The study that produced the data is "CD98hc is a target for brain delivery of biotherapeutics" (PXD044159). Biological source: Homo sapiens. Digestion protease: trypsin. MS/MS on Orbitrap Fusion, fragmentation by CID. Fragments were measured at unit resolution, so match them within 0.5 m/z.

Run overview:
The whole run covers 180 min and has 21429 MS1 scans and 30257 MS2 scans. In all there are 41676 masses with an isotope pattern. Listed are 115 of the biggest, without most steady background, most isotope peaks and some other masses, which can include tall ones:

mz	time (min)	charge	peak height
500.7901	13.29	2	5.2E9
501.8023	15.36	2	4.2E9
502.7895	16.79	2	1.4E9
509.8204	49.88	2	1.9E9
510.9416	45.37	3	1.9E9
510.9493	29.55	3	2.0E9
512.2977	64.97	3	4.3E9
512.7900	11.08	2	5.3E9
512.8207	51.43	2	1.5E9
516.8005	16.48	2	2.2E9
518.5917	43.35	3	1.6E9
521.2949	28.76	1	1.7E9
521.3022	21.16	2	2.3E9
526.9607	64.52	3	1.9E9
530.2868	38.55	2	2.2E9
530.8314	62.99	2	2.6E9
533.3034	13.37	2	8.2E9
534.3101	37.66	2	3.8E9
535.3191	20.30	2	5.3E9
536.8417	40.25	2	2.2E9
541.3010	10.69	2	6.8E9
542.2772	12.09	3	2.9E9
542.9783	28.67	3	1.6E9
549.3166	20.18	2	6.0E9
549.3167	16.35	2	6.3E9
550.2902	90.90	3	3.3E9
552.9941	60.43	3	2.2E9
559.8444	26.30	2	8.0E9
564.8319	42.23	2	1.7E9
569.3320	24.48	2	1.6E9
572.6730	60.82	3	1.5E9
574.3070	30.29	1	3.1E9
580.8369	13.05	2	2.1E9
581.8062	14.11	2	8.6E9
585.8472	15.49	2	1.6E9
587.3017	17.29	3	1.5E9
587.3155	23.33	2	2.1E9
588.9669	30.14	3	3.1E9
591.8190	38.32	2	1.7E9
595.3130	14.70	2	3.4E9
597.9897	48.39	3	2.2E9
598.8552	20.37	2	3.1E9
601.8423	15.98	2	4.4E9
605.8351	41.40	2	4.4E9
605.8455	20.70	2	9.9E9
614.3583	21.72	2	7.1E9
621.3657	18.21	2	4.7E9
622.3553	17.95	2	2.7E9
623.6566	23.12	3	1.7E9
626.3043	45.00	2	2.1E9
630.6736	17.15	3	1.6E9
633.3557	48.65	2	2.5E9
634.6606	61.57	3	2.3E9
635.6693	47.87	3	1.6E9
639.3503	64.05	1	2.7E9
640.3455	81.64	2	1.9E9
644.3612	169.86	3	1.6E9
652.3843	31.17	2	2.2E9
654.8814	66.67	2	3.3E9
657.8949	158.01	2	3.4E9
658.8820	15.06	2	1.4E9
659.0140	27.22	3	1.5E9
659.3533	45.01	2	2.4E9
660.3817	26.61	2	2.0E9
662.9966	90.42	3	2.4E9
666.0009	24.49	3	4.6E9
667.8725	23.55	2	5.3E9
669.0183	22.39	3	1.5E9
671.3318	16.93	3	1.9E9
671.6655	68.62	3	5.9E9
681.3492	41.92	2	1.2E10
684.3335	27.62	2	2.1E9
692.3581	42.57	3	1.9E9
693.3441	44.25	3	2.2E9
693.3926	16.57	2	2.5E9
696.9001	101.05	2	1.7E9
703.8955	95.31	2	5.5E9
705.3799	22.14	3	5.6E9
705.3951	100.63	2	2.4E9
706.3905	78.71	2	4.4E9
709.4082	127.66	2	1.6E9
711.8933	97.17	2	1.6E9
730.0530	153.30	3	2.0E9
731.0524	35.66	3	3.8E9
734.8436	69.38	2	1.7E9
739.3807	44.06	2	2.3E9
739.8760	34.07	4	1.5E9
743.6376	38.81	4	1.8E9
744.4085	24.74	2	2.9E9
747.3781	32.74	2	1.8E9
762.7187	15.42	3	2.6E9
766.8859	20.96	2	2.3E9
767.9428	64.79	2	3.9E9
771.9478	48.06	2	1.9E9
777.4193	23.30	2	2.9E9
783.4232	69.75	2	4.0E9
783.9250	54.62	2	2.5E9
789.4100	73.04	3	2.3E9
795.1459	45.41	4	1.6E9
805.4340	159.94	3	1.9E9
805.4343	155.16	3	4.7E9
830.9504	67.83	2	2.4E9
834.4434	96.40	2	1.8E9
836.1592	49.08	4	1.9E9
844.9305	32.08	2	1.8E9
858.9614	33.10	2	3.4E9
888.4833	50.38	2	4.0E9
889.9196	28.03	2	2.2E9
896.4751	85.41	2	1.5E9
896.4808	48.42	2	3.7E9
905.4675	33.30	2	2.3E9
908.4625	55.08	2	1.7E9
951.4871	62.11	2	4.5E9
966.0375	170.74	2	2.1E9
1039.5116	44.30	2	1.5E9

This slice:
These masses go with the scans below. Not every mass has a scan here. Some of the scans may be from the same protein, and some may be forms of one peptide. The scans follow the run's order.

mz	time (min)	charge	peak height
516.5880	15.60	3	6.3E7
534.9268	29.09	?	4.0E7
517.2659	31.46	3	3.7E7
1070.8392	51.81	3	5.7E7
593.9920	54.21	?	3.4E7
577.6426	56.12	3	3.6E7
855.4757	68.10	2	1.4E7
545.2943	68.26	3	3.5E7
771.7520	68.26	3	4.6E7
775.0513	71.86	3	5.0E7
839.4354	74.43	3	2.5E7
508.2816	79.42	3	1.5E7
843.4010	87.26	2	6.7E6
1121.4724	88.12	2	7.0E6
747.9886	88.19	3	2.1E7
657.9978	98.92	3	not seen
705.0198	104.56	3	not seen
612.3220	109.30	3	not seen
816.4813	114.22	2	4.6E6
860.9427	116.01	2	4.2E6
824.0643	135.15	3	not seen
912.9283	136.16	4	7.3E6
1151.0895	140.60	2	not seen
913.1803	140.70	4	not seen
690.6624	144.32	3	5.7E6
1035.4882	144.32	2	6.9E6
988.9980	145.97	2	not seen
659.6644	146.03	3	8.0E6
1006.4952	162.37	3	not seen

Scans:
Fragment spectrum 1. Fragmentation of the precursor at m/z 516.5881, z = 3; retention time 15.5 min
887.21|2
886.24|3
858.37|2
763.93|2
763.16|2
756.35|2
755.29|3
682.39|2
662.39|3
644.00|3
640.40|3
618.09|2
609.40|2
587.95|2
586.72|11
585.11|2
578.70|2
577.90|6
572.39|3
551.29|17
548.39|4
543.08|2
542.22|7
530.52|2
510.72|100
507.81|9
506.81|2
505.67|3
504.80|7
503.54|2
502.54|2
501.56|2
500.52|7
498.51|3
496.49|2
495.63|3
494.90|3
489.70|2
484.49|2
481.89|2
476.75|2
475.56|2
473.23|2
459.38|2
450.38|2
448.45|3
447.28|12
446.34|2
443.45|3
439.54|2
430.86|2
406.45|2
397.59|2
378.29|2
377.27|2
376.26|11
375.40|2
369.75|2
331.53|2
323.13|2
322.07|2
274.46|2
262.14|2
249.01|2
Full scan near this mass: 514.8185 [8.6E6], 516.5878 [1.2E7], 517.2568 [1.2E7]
Possible peptides:
- IHMGSC[Carbamidomethyl]AENTAK[TMT6plex] | very weak, 35%
- another sequence or form | moderate, 65%
Interpreted peaks:
- 376.26: y1
- 377.27: y1 13C
- 447.28: y2
- 448.45: y2 13C
- 510.72: parent-H2O^3
- 548.39: y3
- 551.29: b10^2
- 586.72: b11^2
- 662.39: y4
- 886.24: b8
- 887.21: b8 13C

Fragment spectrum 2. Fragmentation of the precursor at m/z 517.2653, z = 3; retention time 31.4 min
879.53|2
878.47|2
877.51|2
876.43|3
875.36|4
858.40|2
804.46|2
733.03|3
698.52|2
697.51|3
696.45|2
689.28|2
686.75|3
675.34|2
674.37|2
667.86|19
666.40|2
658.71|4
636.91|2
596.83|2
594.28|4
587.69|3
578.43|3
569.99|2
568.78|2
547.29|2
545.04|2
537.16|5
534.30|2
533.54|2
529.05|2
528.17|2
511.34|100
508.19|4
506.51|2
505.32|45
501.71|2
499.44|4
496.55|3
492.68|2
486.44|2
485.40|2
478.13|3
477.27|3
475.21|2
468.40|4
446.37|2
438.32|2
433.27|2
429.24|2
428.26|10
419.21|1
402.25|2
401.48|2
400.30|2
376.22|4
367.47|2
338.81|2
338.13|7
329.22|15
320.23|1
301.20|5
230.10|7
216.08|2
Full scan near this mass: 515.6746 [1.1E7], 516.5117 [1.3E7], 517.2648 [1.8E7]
Possible peptides:
- NTFDHPYPTTK[TMT6plex] | very strong, 99%
Interpreted peaks:
- 216.08: b2
- 329.22: y4-H2O^2
- 338.13: y4^2
- 376.22: y1
- 468.40: y6^2
- 477.27: y2
- 511.34: parent-H2O^3
- 578.43: y3
- 587.69: b10^2
- 594.28: y8^2
- 667.86: y9^2
- 675.34: y4
- 875.36: b7
- 876.43: b7 13C

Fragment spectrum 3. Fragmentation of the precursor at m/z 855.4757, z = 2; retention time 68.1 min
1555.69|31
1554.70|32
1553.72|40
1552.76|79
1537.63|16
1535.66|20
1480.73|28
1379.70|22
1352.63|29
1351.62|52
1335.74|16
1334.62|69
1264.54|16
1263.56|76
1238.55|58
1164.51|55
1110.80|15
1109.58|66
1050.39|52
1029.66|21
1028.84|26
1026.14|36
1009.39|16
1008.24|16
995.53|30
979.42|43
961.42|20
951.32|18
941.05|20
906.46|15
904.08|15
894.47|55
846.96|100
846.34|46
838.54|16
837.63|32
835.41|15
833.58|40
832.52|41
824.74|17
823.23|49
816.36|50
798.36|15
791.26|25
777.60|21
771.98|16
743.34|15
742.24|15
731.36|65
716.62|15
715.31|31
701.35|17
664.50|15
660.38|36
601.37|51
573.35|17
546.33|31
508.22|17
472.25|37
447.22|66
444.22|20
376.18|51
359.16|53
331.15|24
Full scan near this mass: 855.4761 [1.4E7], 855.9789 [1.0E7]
Possible peptides:
- [TMT6plex]-EIENTYANVAK[TMT6plex] | very strong, 99%
Interpreted peaks:
- 331.15: a1
- 359.16: b1
- 376.18: y1
- 444.22: a2
- 447.22: y2
- 472.25: b2
- 546.33: y3
- 573.35: a3
- 601.37: b3
- 660.38: y4
- 715.31: b4
- 731.36: y5
- 798.36: b5-H2O
- 816.36: b5
- 846.34: parent-H2O^2
- 894.47: y6
- 961.42: b6-H2O
- 979.42: b6
- 995.53: y7
- 1050.39: b7
- 1109.58: y8
- 1164.51: b8
- 1238.55: y9
- 1263.56: b9
- 1264.54: b9 13C
- 1334.62: b10
- 1335.74: b10 13C
- 1351.62: y10
- 1352.63: y10 13C

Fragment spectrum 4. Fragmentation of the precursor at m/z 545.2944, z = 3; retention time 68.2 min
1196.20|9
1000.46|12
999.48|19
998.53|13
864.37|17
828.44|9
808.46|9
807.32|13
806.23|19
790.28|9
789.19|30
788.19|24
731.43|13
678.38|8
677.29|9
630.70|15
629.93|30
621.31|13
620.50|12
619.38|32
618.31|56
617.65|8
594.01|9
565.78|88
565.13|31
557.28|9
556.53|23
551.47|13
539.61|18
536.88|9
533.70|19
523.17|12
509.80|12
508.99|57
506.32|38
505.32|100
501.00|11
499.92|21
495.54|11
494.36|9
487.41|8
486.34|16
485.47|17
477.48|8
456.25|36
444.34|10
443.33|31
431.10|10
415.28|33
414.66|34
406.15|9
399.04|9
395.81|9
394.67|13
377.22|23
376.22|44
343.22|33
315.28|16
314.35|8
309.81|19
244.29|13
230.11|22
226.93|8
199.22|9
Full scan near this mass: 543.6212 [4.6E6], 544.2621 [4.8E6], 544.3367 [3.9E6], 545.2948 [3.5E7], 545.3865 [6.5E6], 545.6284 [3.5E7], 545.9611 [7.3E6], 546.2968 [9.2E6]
Possible peptides:
- EC[Carbamidomethyl]QSLRLELEK[TMT6plex] | strong, 95%
Interpreted peaks:
- 309.81: b5^2 or y3^2
- 376.22: y1
- 431.10: y5^2
- 499.92: b8-H2O^2 or y6-H2O^2
- 505.32: y2
- 506.32: y2 13C
- 508.99: y6^2 or b8^2
- 539.61: parent-H2O^3
- 556.53: b9-H2O^2 or y7-H2O^2
- 565.13: b9^2 or y7^2
- 618.31: y3 or b5
- 629.93: b10^2

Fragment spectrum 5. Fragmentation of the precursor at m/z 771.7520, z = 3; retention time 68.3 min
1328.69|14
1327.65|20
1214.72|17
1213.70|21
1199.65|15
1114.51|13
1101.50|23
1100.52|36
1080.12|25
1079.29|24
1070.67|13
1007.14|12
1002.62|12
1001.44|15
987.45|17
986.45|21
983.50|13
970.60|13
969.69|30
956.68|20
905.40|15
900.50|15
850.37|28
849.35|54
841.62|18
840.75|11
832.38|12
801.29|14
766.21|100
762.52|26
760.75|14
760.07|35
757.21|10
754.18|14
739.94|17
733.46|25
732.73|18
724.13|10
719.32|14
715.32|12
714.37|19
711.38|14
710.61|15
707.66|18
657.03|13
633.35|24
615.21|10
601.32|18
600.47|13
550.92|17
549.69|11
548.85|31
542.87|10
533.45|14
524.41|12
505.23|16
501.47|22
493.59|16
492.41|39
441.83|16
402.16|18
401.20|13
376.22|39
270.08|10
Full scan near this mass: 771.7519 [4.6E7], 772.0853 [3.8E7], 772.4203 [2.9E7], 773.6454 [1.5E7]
Possible peptides:
- [TMT6plex]-GDAQISVTLVNHSEQEK[TMT6plex] | very strong, 99%
Interpreted peaks:
- 376.22: y1
- 402.16: b2
- 492.41: b8-H2O^2
- 501.47: b8^2
- 505.23: y2
- 548.85: b9-H2O^2
- 550.92: y7^2
- 600.47: y8^2
- 601.32: b4
- 633.35: y3
- 657.03: y9^2
- 707.66: y10^2
- 714.37: b5
- 757.21: y11^2
- 762.52: y4
- 801.29: b6
- 849.35: y5
- 850.37: y5 13C
- 900.50: b7
- 905.40: b15^2
- 956.68: y15^2
- 969.69: b16^2
- 983.50: b8-H2O
- 986.45: y6
- 1001.44: b8
- 1100.52: y7
- 1101.50: y7 13C
- 1114.51: b9
- 1199.65: y8
- 1213.70: b10
- 1214.72: b10 13C
- 1327.65: b11
- 1328.69: b11 13C

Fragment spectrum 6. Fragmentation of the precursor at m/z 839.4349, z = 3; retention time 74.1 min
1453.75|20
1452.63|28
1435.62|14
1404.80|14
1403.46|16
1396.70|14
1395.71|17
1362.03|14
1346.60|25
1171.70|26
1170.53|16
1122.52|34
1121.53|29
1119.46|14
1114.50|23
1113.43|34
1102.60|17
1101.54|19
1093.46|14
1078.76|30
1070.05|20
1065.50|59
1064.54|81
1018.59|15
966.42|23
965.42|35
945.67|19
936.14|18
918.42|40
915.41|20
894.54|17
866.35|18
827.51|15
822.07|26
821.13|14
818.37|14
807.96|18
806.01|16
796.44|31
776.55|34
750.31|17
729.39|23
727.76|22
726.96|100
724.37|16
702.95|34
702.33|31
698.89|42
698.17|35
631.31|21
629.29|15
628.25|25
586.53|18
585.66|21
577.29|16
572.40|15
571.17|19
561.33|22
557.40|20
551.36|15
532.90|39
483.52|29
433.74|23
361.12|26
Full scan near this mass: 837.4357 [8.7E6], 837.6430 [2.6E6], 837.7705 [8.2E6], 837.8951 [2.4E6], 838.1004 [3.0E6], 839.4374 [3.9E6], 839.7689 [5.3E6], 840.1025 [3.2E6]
Possible peptides:
- [TMT6plex]-TGPPGP[Oxidation]GGVVGPQGPTGETGPIGER | very weak, 35%
- [TMT6plex]-TGPP[Oxidation]GPGGVVGPQGPTGETGPIGER | very weak, 35%
- another sequence or form | very weak, 30%
Interpreted peaks for the leading candidate:
- 361.12: y3
- 532.90: b10^2
- 557.40: y11^2
- 571.17: y5
- 585.66: y12^2
- 628.25: y6
- 698.17: y14^2
- 702.33: b14^2
- 724.37: a6
- 726.96: y15^2
- 729.39: y7
- 776.55: y16^2
- 866.35: b8
- 894.54: b18^2
- 915.41: y9
- 936.14: b19-H2O^2
- 965.42: b9
- 966.42: b9 13C
- 1064.54: b10
- 1065.50: b10 13C
- 1078.76: b22^2
- 1093.46: y24^2
- 1113.43: y11
- 1114.50: y11 13C
- 1121.53: b11
- 1170.53: y12
- 1171.70: b24^2
- 1346.60: b13
- 1395.71: y14
- 1396.70: y14 13C
- 1435.62: y15-NH3
- 1452.63: y15
- 1453.75: y15 13C

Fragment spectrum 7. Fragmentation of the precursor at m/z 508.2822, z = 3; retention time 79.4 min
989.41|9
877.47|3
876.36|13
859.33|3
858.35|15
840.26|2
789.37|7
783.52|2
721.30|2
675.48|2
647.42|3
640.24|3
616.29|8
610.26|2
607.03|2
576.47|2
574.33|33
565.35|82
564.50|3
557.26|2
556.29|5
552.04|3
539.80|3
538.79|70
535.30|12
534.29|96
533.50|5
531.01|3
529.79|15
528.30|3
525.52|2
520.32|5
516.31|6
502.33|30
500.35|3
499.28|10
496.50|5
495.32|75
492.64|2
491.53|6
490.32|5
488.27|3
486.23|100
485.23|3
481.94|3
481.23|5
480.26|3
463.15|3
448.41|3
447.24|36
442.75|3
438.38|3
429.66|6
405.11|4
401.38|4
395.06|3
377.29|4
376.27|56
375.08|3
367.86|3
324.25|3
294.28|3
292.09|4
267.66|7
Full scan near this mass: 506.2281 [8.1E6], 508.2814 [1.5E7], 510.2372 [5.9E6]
Possible peptides:
- YQLDPTASISAK[TMT6plex] | very strong, 99%
Interpreted peaks:
- 292.09: b2
- 376.27: y1
- 377.29: y1 13C
- 405.11: b3
- 447.24: y2
- 448.41: y2 13C
- 486.23: b9-H2O^2
- 495.32: b9^2
- 516.31: y3-H2O
- 520.32: b4
- 529.79: b10-H2O^2
- 534.29: y3
- 535.30: y3 13C
- 538.79: b10^2
- 565.35: b11-H2O^2
- 574.33: b11^2
- 616.29: y10^2
- 647.42: y4
- 789.37: b7
- 858.35: b8-H2O
- 876.36: b8
- 877.47: b8 13C
- 989.41: b9

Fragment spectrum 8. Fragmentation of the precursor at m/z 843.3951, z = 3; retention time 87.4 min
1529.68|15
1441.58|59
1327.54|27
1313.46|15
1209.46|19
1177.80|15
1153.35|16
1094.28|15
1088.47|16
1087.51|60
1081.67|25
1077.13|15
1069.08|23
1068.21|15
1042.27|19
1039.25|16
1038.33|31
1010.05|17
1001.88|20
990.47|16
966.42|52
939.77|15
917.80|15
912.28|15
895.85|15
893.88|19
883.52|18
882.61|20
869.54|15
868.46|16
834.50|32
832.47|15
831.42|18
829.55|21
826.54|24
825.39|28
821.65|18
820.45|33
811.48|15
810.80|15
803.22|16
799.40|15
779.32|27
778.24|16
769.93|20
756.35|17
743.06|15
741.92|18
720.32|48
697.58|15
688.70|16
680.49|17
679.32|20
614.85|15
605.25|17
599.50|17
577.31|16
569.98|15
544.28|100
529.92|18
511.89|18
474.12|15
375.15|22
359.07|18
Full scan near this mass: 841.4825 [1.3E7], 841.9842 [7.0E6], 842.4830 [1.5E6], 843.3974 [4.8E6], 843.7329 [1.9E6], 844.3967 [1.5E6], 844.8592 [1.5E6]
Possible peptides:
- [TMT6plex]-EGYTVC[Carbamidomethyl]VDC[Carbamidomethyl]QPPAM[Oxidation]NSVSLR | very strong, 99%
Interpreted peaks:
- 359.07: b1
- 375.15: y3
- 474.12: y4
- 544.28: y10^2
- 769.93: b11^2
- 779.32: b5
- 966.42: y17-H2O^2
- 990.47: y9
- 1038.33: b7
- 1039.25: b7 13C
- 1087.51: y10
- 1088.47: y10 13C
- 1153.35: b8
- 1177.80: b19^2
- 1313.46: b9
- 1441.58: b10

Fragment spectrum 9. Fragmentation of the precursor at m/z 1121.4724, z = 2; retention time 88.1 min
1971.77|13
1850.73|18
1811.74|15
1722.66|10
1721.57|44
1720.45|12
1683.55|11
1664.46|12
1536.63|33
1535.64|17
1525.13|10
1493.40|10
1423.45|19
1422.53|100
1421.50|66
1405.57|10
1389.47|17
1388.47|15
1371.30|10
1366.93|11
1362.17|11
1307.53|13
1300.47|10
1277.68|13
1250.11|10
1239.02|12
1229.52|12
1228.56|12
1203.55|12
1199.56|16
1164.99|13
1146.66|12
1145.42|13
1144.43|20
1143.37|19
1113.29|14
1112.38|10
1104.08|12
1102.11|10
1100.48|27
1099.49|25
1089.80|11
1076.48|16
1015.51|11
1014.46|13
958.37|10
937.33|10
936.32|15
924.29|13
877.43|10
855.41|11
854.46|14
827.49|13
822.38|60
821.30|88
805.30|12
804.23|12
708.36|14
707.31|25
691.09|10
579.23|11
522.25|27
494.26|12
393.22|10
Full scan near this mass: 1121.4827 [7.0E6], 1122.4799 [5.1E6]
Possible peptides:
- [TMT6plex]-YEGQFC[Carbamidomethyl]EYDNFQC[Carbamidomethyl]PR | strong, 90%
Interpreted peaks:
- 393.22: b1
- 494.26: a2
- 522.25: b2
- 579.23: b3
- 707.31: y5 or b4
- 804.23: y6-NH3
- 821.30: y6
- 822.38: y6 13C
- 854.46: b5
- 936.32: y7
- 937.33: y7 13C
- 1014.46: b6
- 1099.49: y8
- 1112.38: parent-H2O^2
- 1143.37: b7
- 1228.56: y9
- 1388.47: y10
- 1421.50: b9
- 1535.64: b10 or y11

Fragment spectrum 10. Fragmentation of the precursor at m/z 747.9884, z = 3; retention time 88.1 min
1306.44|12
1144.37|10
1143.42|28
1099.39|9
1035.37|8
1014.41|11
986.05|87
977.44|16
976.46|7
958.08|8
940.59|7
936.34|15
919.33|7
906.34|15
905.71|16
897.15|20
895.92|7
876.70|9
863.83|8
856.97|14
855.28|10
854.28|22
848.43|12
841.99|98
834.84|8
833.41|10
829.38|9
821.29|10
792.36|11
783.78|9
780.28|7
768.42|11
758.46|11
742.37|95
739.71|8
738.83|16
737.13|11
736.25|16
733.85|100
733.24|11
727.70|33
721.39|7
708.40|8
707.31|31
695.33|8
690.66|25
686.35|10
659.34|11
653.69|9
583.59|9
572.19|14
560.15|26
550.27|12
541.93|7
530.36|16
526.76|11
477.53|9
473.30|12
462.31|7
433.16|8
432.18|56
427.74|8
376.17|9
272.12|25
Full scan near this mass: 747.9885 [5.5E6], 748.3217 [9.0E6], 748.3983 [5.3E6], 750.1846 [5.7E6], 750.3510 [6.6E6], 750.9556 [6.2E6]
Same neutral mass as scan 9, at another charge and at about the same time. Shared peaks include that scan's b5, b6, b7, y6, y7 and y8.
Possible peptides:
- [TMT6plex]-YEGQFC[Carbamidomethyl]EYDNFQC[Carbamidomethyl]PR | very strong, 99%
Interpreted peaks:
- 272.12: y2
- 427.74: b5^2
- 432.18: y3
- 433.16: y3 13C
- 550.27: y8^2
- 560.15: y4
- 572.19: b7^2
- 653.69: b8^2
- 707.31: y5 or b4
- 768.42: y11^2 or b10^2
- 821.29: y6
- 841.99: b11^2
- 854.28: b5
- 855.28: b5 13C
- 905.71: b12^2
- 919.33: y7-NH3
- 936.34: y7
- 986.05: b13^2
- 1014.41: b6
- 1099.39: y8
- 1143.42: b7
- 1144.37: b7 13C
- 1306.44: b8

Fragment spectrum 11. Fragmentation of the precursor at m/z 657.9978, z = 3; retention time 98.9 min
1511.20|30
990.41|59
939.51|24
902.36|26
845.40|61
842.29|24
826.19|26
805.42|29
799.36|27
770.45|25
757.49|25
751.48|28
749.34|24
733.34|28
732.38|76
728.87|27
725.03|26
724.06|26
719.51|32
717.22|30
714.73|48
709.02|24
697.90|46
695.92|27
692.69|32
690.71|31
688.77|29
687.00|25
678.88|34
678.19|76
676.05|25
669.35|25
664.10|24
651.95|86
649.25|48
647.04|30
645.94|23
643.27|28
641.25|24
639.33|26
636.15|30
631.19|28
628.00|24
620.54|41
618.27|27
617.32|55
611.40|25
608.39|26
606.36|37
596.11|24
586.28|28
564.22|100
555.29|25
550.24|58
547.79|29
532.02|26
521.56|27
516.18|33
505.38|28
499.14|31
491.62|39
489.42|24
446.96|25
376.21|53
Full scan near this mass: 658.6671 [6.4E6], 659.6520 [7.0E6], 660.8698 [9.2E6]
Possible peptides:
- [TMT6plex]-ENLMASDHLDTPMLR | very strong, 99%
Interpreted peaks:
- 491.62: y8^2
- 516.18: y4
- 555.29: b8-H2O^2
- 564.22: b8^2
- 586.28: b3
- 617.32: y5
- 618.27: y5 13C
- 620.54: b9^2
- 651.95: parent-H2O^3
- 669.35: b10-H2O^2
- 678.19: b10^2
- 717.22: b4
- 728.87: b11^2
- 732.38: y6
- 733.34: y6 13C
- 770.45: b5-H2O
- 845.40: y7
- 990.41: b7

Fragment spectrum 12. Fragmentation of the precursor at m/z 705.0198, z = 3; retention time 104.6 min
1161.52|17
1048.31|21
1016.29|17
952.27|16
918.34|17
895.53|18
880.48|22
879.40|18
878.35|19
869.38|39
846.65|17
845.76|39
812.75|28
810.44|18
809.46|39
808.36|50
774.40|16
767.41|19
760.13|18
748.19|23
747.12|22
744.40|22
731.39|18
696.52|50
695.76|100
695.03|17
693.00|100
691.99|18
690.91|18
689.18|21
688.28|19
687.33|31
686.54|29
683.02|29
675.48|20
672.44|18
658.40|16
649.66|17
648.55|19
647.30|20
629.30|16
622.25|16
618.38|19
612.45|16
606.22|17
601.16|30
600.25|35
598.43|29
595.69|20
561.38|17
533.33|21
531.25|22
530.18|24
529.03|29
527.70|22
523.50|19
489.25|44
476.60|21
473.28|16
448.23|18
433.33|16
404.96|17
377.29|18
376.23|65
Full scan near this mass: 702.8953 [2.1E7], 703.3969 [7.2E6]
Possible peptides:
- TTGYPQTEGLLGDC[Carbamidomethyl]MLK[TMT6plex] | very strong, 99%
Interpreted peaks:
- 376.23: y1
- 377.29: y1 13C
- 489.25: y2
- 618.38: y9^2
- 683.02: y10^2
- 731.39: b7-H2O
- 845.76: y13^2
- 869.38: b16^2
- 878.35: b8
- 895.53: y5
- 1161.52: b11

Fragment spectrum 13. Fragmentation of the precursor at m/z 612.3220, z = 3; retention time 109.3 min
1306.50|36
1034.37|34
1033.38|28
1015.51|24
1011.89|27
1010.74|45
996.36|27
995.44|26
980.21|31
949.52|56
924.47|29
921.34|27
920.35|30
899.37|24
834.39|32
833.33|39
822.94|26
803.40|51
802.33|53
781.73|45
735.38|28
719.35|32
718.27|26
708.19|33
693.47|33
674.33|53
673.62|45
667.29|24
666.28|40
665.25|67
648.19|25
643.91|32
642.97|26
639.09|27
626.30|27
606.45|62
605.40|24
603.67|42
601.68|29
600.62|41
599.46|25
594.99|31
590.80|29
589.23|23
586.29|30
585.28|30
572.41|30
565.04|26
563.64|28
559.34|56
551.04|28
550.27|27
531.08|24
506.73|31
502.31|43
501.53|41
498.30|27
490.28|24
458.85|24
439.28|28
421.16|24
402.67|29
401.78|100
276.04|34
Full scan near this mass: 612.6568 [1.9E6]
Possible peptides:
- [TMT6plex]-LFVEDSIHDEFVR | very strong, 99%
Interpreted peaks:
- 401.78: y6^2
- 421.16: y3
- 490.28: b2
- 498.30: y12^3
- 501.53: y8^2
- 550.27: y4
- 559.34: y9^2
- 589.23: b3
- 606.45: parent-H2O^3
- 648.19: y5-NH3
- 665.25: y5
- 673.62: y11^2
- 708.19: b10^2
- 718.27: b4
- 781.73: b11^2
- 802.33: y6
- 833.33: b5
- 920.35: b6
- 1015.51: b7-H2O
- 1033.38: b7

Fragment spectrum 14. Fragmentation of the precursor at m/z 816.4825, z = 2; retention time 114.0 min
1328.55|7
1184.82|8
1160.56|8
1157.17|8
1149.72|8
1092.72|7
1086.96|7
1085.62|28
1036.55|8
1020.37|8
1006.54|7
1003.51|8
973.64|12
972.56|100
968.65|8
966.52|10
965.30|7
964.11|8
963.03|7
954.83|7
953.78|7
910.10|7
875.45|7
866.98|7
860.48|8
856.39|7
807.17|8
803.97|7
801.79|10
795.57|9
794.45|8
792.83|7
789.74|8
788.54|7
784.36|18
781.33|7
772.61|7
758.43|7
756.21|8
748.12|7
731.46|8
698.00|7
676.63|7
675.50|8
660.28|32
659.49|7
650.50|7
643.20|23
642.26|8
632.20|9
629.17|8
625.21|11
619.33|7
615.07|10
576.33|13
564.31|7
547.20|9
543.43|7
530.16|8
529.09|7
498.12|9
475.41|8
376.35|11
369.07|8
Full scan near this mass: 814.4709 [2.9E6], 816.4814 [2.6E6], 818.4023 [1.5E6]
Possible peptides:
- FGNEVIPVTVTVK[TMT6plex] | very strong, 99%
Interpreted peaks:
- 376.35: y1
- 475.41: y2
- 530.16: b5-NH3
- 543.43: y8^2
- 547.20: b5
- 576.33: y3
- 642.26: b6-H2O
- 643.20: b6-NH3
- 660.28: b6
- 675.50: y4
- 758.43: y5-H2O
- 856.39: b8
- 875.45: y6
- 972.56: y7
- 973.64: y7 13C
- 1085.62: y8
- 1184.82: y9

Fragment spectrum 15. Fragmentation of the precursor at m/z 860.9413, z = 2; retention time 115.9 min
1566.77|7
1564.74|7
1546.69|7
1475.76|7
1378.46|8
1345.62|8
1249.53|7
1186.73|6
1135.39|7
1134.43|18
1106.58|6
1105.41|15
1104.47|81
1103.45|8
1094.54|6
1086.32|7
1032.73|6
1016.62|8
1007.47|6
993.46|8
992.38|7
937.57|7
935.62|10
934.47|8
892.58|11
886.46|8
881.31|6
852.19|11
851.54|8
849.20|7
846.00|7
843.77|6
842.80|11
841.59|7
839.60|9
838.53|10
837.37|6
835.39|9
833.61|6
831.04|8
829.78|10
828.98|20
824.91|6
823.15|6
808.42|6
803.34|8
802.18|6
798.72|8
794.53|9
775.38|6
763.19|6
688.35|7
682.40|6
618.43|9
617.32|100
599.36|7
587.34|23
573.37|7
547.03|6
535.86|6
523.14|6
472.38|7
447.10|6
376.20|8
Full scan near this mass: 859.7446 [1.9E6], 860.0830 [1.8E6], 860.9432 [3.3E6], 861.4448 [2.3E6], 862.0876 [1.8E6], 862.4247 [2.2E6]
Possible peptides:
- [TMT6plex]-LEDTFGPDPTMIR | very strong, 99%
Interpreted peaks:
- 472.38: b2
- 587.34: b3
- 599.36: y5-H2O
- 617.32: y5
- 618.43: y5 13C
- 688.35: b4
- 835.39: b5
- 852.19: parent-H2O^2
- 886.46: y8
- 892.58: b6
- 1104.47: b8
- 1105.41: b8 13C
- 1134.43: y10
- 1135.39: y10 13C
- 1249.53: y11
- 1378.46: y12
- 1546.69: b12

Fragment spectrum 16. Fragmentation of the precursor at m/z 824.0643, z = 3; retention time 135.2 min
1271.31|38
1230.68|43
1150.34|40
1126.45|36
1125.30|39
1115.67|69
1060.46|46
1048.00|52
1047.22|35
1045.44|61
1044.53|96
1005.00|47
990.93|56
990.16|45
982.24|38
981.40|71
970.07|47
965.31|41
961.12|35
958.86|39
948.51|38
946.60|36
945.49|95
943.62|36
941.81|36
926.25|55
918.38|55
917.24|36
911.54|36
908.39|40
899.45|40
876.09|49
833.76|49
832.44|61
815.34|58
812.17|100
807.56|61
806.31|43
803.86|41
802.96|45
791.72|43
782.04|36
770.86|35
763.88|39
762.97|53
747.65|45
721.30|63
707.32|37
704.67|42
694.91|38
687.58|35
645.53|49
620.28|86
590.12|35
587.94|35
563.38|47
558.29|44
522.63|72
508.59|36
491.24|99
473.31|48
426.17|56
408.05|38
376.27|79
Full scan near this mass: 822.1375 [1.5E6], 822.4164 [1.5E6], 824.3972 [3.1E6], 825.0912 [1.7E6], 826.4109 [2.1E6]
Possible peptides:
- [TMT6plex]-PVYGWIVADDC[Carbamidomethyl]DETEDK[TMT6plex] | very strong, 99%
Interpreted peaks:
- 376.27: y1
- 426.17: b2
- 491.24: y2
- 558.29: b8^2
- 620.28: y3
- 721.30: y4
- 832.44: b5
- 945.49: b6
- 946.60: b6 13C
- 965.31: y6
- 990.93: b15^2
- 1044.53: b7
- 1045.44: b7 13C
- 1048.00: b16^2
- 1115.67: b8
- 1125.30: y7
- 1230.68: b9

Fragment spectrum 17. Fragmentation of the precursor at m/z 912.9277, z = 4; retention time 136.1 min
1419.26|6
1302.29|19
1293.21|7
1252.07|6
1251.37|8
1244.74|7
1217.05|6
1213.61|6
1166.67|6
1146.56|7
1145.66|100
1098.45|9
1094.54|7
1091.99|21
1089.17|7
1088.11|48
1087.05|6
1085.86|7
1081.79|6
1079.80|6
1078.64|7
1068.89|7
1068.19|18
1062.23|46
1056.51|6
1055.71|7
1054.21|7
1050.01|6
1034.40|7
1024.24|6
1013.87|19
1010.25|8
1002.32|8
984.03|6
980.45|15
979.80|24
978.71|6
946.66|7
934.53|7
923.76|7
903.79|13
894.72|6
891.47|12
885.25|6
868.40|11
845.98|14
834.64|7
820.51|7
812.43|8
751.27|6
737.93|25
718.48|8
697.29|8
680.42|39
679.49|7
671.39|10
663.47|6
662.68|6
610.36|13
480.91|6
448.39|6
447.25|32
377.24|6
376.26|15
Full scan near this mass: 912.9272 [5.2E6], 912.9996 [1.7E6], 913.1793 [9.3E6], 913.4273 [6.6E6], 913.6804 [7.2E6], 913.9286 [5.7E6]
Possible peptides:
- [TMT6plex]-AAFFVTLDETEEGYRSEDPDTSM[Oxidation]DSYAK[TMT6plex] | very strong, 99%
Interpreted peaks:
- 376.26: y1
- 447.25: y2
- 448.39: y2 13C
- 610.36: y3
- 680.42: y10^2
- 697.29: y4
- 737.93: y11^2
- 812.43: y5
- 845.98: y13^2
- 980.45: b15^2
- 1088.11: b17^2
- 1094.54: b8
- 1098.45: y17^2
- 1145.66: b18^2
- 1213.61: y19^2
- 1251.37: b20^2
- 1302.29: b21^2
- 1419.26: b23^2

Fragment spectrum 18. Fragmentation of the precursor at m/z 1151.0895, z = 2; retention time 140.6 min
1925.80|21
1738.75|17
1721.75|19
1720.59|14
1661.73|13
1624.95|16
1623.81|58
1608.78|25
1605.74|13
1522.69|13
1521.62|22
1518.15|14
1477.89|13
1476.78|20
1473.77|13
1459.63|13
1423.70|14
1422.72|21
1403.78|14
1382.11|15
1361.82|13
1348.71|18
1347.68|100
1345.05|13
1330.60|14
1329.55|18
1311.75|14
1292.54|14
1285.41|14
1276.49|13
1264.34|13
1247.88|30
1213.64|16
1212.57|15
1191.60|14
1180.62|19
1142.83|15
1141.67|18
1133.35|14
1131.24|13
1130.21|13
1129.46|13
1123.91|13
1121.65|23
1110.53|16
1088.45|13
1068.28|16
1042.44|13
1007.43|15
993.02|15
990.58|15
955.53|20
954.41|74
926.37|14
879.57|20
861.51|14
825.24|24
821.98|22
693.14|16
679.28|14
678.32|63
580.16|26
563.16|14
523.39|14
Possible peptides:
- [TMT6plex]-GLYDFEPENQGELGFK[TMT6plex] | very strong, 99%
Interpreted peaks:
- 523.39: y2
- 563.16: b3
- 580.16: y3
- 678.32: b4
- 679.28: b4 13C
- 825.24: b5
- 879.57: y6
- 926.37: a6
- 954.41: b6
- 955.53: b6 13C
- 990.58: y7-NH3
- 1007.43: y7
- 1121.65: y8
- 1180.62: b8
- 1276.49: b9-H2O
- 1347.68: y10
- 1348.71: y10 13C
- 1422.72: b10
- 1423.70: b10 13C
- 1459.63: y11-NH3
- 1476.78: y11
- 1477.89: y11 13C
- 1605.74: y12-H2O
- 1608.78: b12
- 1623.81: y12
- 1624.95: y12 13C
- 1721.75: b13
- 1738.75: y13
- 1925.80: b15

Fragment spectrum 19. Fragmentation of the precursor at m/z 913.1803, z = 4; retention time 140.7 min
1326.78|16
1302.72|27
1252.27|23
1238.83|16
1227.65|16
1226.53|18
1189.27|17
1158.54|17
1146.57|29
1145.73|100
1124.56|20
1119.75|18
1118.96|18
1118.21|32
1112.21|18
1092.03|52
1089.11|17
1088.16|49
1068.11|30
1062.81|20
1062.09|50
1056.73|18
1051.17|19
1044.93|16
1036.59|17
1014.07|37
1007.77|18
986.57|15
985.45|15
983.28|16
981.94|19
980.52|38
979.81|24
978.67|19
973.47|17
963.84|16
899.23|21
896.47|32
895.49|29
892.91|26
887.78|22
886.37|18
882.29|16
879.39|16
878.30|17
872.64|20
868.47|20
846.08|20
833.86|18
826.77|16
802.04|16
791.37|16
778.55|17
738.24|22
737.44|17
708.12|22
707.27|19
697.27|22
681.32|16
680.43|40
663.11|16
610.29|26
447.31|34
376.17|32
Possible peptides:
- [TMT6plex]-AAFFVTLDETEEGYRSEDPDTSM[Oxidation]DSYAK[TMT6plex] via the M+1 peak | very weak, 35%
- another sequence or form | moderate, 65%
Interpreted peaks:
- 376.17: y1
- 447.31: y2
- 610.29: y3
- 680.43: y10^2
- 697.27: y4
- 1088.16: b17^2
- 1145.73: b18^2

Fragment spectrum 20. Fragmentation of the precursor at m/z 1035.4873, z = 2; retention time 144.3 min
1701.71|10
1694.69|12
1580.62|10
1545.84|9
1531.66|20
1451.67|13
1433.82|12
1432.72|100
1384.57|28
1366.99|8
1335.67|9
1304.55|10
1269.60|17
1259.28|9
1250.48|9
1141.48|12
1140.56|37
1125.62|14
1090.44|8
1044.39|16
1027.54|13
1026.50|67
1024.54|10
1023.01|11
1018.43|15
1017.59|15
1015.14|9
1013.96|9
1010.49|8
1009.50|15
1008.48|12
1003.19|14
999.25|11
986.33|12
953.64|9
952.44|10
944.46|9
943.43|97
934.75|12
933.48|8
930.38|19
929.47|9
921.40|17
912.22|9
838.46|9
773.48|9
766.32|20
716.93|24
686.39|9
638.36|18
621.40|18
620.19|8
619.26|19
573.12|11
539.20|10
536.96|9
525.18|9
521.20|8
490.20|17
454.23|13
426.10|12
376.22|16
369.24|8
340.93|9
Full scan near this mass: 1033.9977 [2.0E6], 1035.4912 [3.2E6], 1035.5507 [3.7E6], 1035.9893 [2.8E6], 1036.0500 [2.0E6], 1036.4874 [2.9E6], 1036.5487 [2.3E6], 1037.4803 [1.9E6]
Possible peptides:
- IDFYFDENPYFENK[TMT6plex] | very strong, 99%
Interpreted peaks:
- 376.22: y1 or b3
- 490.20: y2
- 521.20: b4-H2O
- 539.20: b4
- 619.26: y3
- 620.19: y3 13C
- 686.39: b5
- 766.32: y4 or y10^2
- 921.40: y12^2
- 929.47: y5
- 930.38: b7
- 1008.48: y6-H2O
- 1009.50: y6-NH3
- 1010.49: y6-NH3 13C
- 1044.39: b8
- 1140.56: y7
- 1269.60: y8
- 1304.55: b10
- 1384.57: y9
- 1451.67: b11
- 1531.66: y10
- 1580.62: b12
- 1694.69: b13 or y11

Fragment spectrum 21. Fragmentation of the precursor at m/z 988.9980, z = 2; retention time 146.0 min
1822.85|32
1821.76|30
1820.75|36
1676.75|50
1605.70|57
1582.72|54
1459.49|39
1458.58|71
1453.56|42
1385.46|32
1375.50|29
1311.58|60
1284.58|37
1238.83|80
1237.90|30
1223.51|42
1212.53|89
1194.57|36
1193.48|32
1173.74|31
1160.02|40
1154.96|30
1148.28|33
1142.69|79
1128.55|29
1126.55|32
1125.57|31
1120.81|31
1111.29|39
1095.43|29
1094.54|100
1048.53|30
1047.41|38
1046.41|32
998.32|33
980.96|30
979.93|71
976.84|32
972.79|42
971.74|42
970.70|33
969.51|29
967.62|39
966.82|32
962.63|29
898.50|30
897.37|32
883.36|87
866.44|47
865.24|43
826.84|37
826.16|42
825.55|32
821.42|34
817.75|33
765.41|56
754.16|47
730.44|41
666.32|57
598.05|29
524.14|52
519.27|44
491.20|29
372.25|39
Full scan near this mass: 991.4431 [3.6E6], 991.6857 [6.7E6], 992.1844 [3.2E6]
Possible peptides:
- [TMT6plex]-AAFFVTLDETEEGYR | strong, 90%
Interpreted peaks:
- 372.25: b2
- 491.20: a3
- 519.27: b3
- 524.14: y4
- 666.32: b4
- 754.16: y6
- 765.41: b5
- 866.44: b6
- 883.36: y7
- 979.93: parent-H2O^2
- 998.32: y8
- 1094.54: b8
- 1095.43: b8 13C
- 1111.29: y9
- 1212.53: y10
- 1223.51: b9
- 1311.58: y11
- 1453.56: b11
- 1458.58: y12
- 1459.49: y12 13C
- 1582.72: b12
- 1605.70: y13
- 1676.75: y14

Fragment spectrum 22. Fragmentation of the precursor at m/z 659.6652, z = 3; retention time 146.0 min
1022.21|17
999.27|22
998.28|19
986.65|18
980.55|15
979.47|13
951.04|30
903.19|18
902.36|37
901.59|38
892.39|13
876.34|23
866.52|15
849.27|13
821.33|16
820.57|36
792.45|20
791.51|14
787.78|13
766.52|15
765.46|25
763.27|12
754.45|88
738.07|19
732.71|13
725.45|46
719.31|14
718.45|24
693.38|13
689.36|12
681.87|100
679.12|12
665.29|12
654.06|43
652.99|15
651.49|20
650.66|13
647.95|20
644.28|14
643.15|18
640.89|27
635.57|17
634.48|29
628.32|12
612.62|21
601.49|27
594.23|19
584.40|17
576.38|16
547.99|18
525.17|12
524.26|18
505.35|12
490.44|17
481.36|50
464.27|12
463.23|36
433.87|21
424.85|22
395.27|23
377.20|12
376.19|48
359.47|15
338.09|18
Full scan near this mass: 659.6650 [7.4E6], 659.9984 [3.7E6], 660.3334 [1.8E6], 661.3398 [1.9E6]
Same neutral mass as scan 21, in a different charge state and at about the same time. Recurring here: scan 21's b5, b6, y4 and y6.
Possible peptides:
- [TMT6plex]-AAFFVTLDETEEGYR | very strong, 99%
Interpreted peaks:
- 338.09: y2
- 395.27: y3
- 481.36: b7-H2O^2
- 490.44: b7^2
- 524.26: y4
- 612.62: b9^2
- 754.45: y6
- 765.46: b5
- 766.52: b5 13C
- 820.57: b13^2
- 866.52: b6

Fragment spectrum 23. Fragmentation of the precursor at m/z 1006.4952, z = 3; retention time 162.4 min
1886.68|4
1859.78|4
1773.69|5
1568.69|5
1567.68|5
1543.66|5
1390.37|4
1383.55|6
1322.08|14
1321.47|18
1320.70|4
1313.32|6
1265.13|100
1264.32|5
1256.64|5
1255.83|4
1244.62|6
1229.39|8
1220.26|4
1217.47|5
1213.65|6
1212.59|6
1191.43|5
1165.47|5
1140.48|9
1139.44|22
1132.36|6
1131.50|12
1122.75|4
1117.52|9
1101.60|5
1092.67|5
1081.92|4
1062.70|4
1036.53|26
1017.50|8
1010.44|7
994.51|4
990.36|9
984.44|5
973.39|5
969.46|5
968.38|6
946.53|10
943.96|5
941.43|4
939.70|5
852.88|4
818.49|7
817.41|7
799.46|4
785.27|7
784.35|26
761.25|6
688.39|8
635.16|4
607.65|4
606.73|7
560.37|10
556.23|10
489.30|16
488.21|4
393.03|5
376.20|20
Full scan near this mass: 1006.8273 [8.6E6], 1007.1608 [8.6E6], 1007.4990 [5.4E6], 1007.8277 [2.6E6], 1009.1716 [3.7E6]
Possible peptides:
- [TMT6plex]-YYPMPEEPFC[Carbamidomethyl]TELNAEEQALK[TMT6plex] | very strong, 99%
Interpreted peaks:
- 376.20: y1
- 489.30: y2
- 556.23: b2
- 560.37: y3
- 688.39: y4
- 784.35: b4
- 785.27: b4 13C
- 799.46: y5-H2O
- 817.41: y5
- 943.96: b13^2
- 946.53: y6
- 1010.44: b6
- 1017.50: y7
- 1036.53: b15^2
- 1117.52: y17^2
- 1131.50: y8
- 1132.36: y8 13C
- 1139.44: b7
- 1140.48: b7 13C
- 1165.47: b17^2
- 1229.39: b18^2
- 1244.62: y9
- 1265.13: b19^2
- 1321.47: b20^2
- 1383.55: b9
- 1543.66: b10
- 1773.69: b12
- 1886.68: b13

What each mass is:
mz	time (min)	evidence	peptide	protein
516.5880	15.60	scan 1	IHMGSC[Carbamidomethyl]AENTAK[TMT6plex] (only a guess)	ACAT1, if the peptide is right
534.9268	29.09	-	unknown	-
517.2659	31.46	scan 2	NTFDHPYPTTK[TMT6plex]	DCAF7
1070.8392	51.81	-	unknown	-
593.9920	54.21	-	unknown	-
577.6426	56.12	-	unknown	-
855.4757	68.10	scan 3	[TMT6plex]-EIENTYANVAK[TMT6plex]	CLIC2
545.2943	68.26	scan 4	EC[Carbamidomethyl]QSLRLELEK[TMT6plex]	TPR
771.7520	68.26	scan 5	[TMT6plex]-GDAQISVTLVNHSEQEK[TMT6plex]	EPB42
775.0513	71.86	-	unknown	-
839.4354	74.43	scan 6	[TMT6plex]-TGPPGP[Oxidation]GGVVGPQGPTGETGPIGER (only a guess)	COL11A1, if the peptide is right
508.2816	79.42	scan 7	YQLDPTASISAK[TMT6plex]	VDAC2
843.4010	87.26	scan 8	[TMT6plex]-EGYTVC[Carbamidomethyl]VDC[Carbamidomethyl]QPPAM[Oxidation]NSVSLR	SBSPON
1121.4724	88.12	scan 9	[TMT6plex]-YEGQFC[Carbamidomethyl]EYDNFQC[Carbamidomethyl]PR	ITGB4
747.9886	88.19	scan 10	[TMT6plex]-YEGQFC[Carbamidomethyl]EYDNFQC[Carbamidomethyl]PR	ITGB4
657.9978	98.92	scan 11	[TMT6plex]-ENLMASDHLDTPMLR	ITGB4
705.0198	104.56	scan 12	TTGYPQTEGLLGDC[Carbamidomethyl]MLK[TMT6plex]	SH3GL3
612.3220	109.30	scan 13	[TMT6plex]-LFVEDSIHDEFVR	ALDH1L1
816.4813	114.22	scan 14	FGNEVIPVTVTVK[TMT6plex]	ACAT1
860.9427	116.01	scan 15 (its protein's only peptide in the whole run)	[TMT6plex]-LEDTFGPDPTMIR	CCN2 (rests on one peptide)
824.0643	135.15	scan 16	[TMT6plex]-PVYGWIVADDC[Carbamidomethyl]DETEDK[TMT6plex]	LY75
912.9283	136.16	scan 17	[TMT6plex]-AAFFVTLDETEEGYRSEDPDTSM[Oxidation]DSYAK[TMT6plex]	CPT1A
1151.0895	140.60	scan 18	[TMT6plex]-GLYDFEPENQGELGFK[TMT6plex]	SH3GL3
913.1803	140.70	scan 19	[TMT6plex]-AAFFVTLDETEEGYRSEDPDTSM[Oxidation]DSYAK[TMT6plex] via the M+1 peak (only a guess)	CPT1A, if the peptide is right
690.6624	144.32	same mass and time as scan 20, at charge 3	IDFYFDENPYFENK[TMT6plex]	SET (or a close relative)
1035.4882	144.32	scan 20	IDFYFDENPYFENK[TMT6plex]	SET (or a close relative)
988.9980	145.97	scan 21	[TMT6plex]-AAFFVTLDETEEGYR	CPT1A
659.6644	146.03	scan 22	[TMT6plex]-AAFFVTLDETEEGYR	CPT1A
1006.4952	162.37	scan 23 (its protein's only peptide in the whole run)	[TMT6plex]-YYPMPEEPFC[Carbamidomethyl]TELNAEEQALK[TMT6plex]	COX4I2 (rests on one peptide)

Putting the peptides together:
- Scans 9, 10 and 11: 2 peptides of Integrin beta-4 (ITGB4, P16144). These scans cover residues 531-545 and 766-780 of its 1822 residues.
- Scans 12 and 18: 2 peptides of Endophilin-A3 (SH3GL3, Q99963). These scans cover residues 83-99 and 292-307 of its 347 residues.
- Scans 17, 21 and 22: 2 peptides of Carnitine O-palmitoyltransferase 1, liver isoform (CPT1A, P50416). These scans cover residues 414-441 of its 773 residues. Scan 19 may belong here too.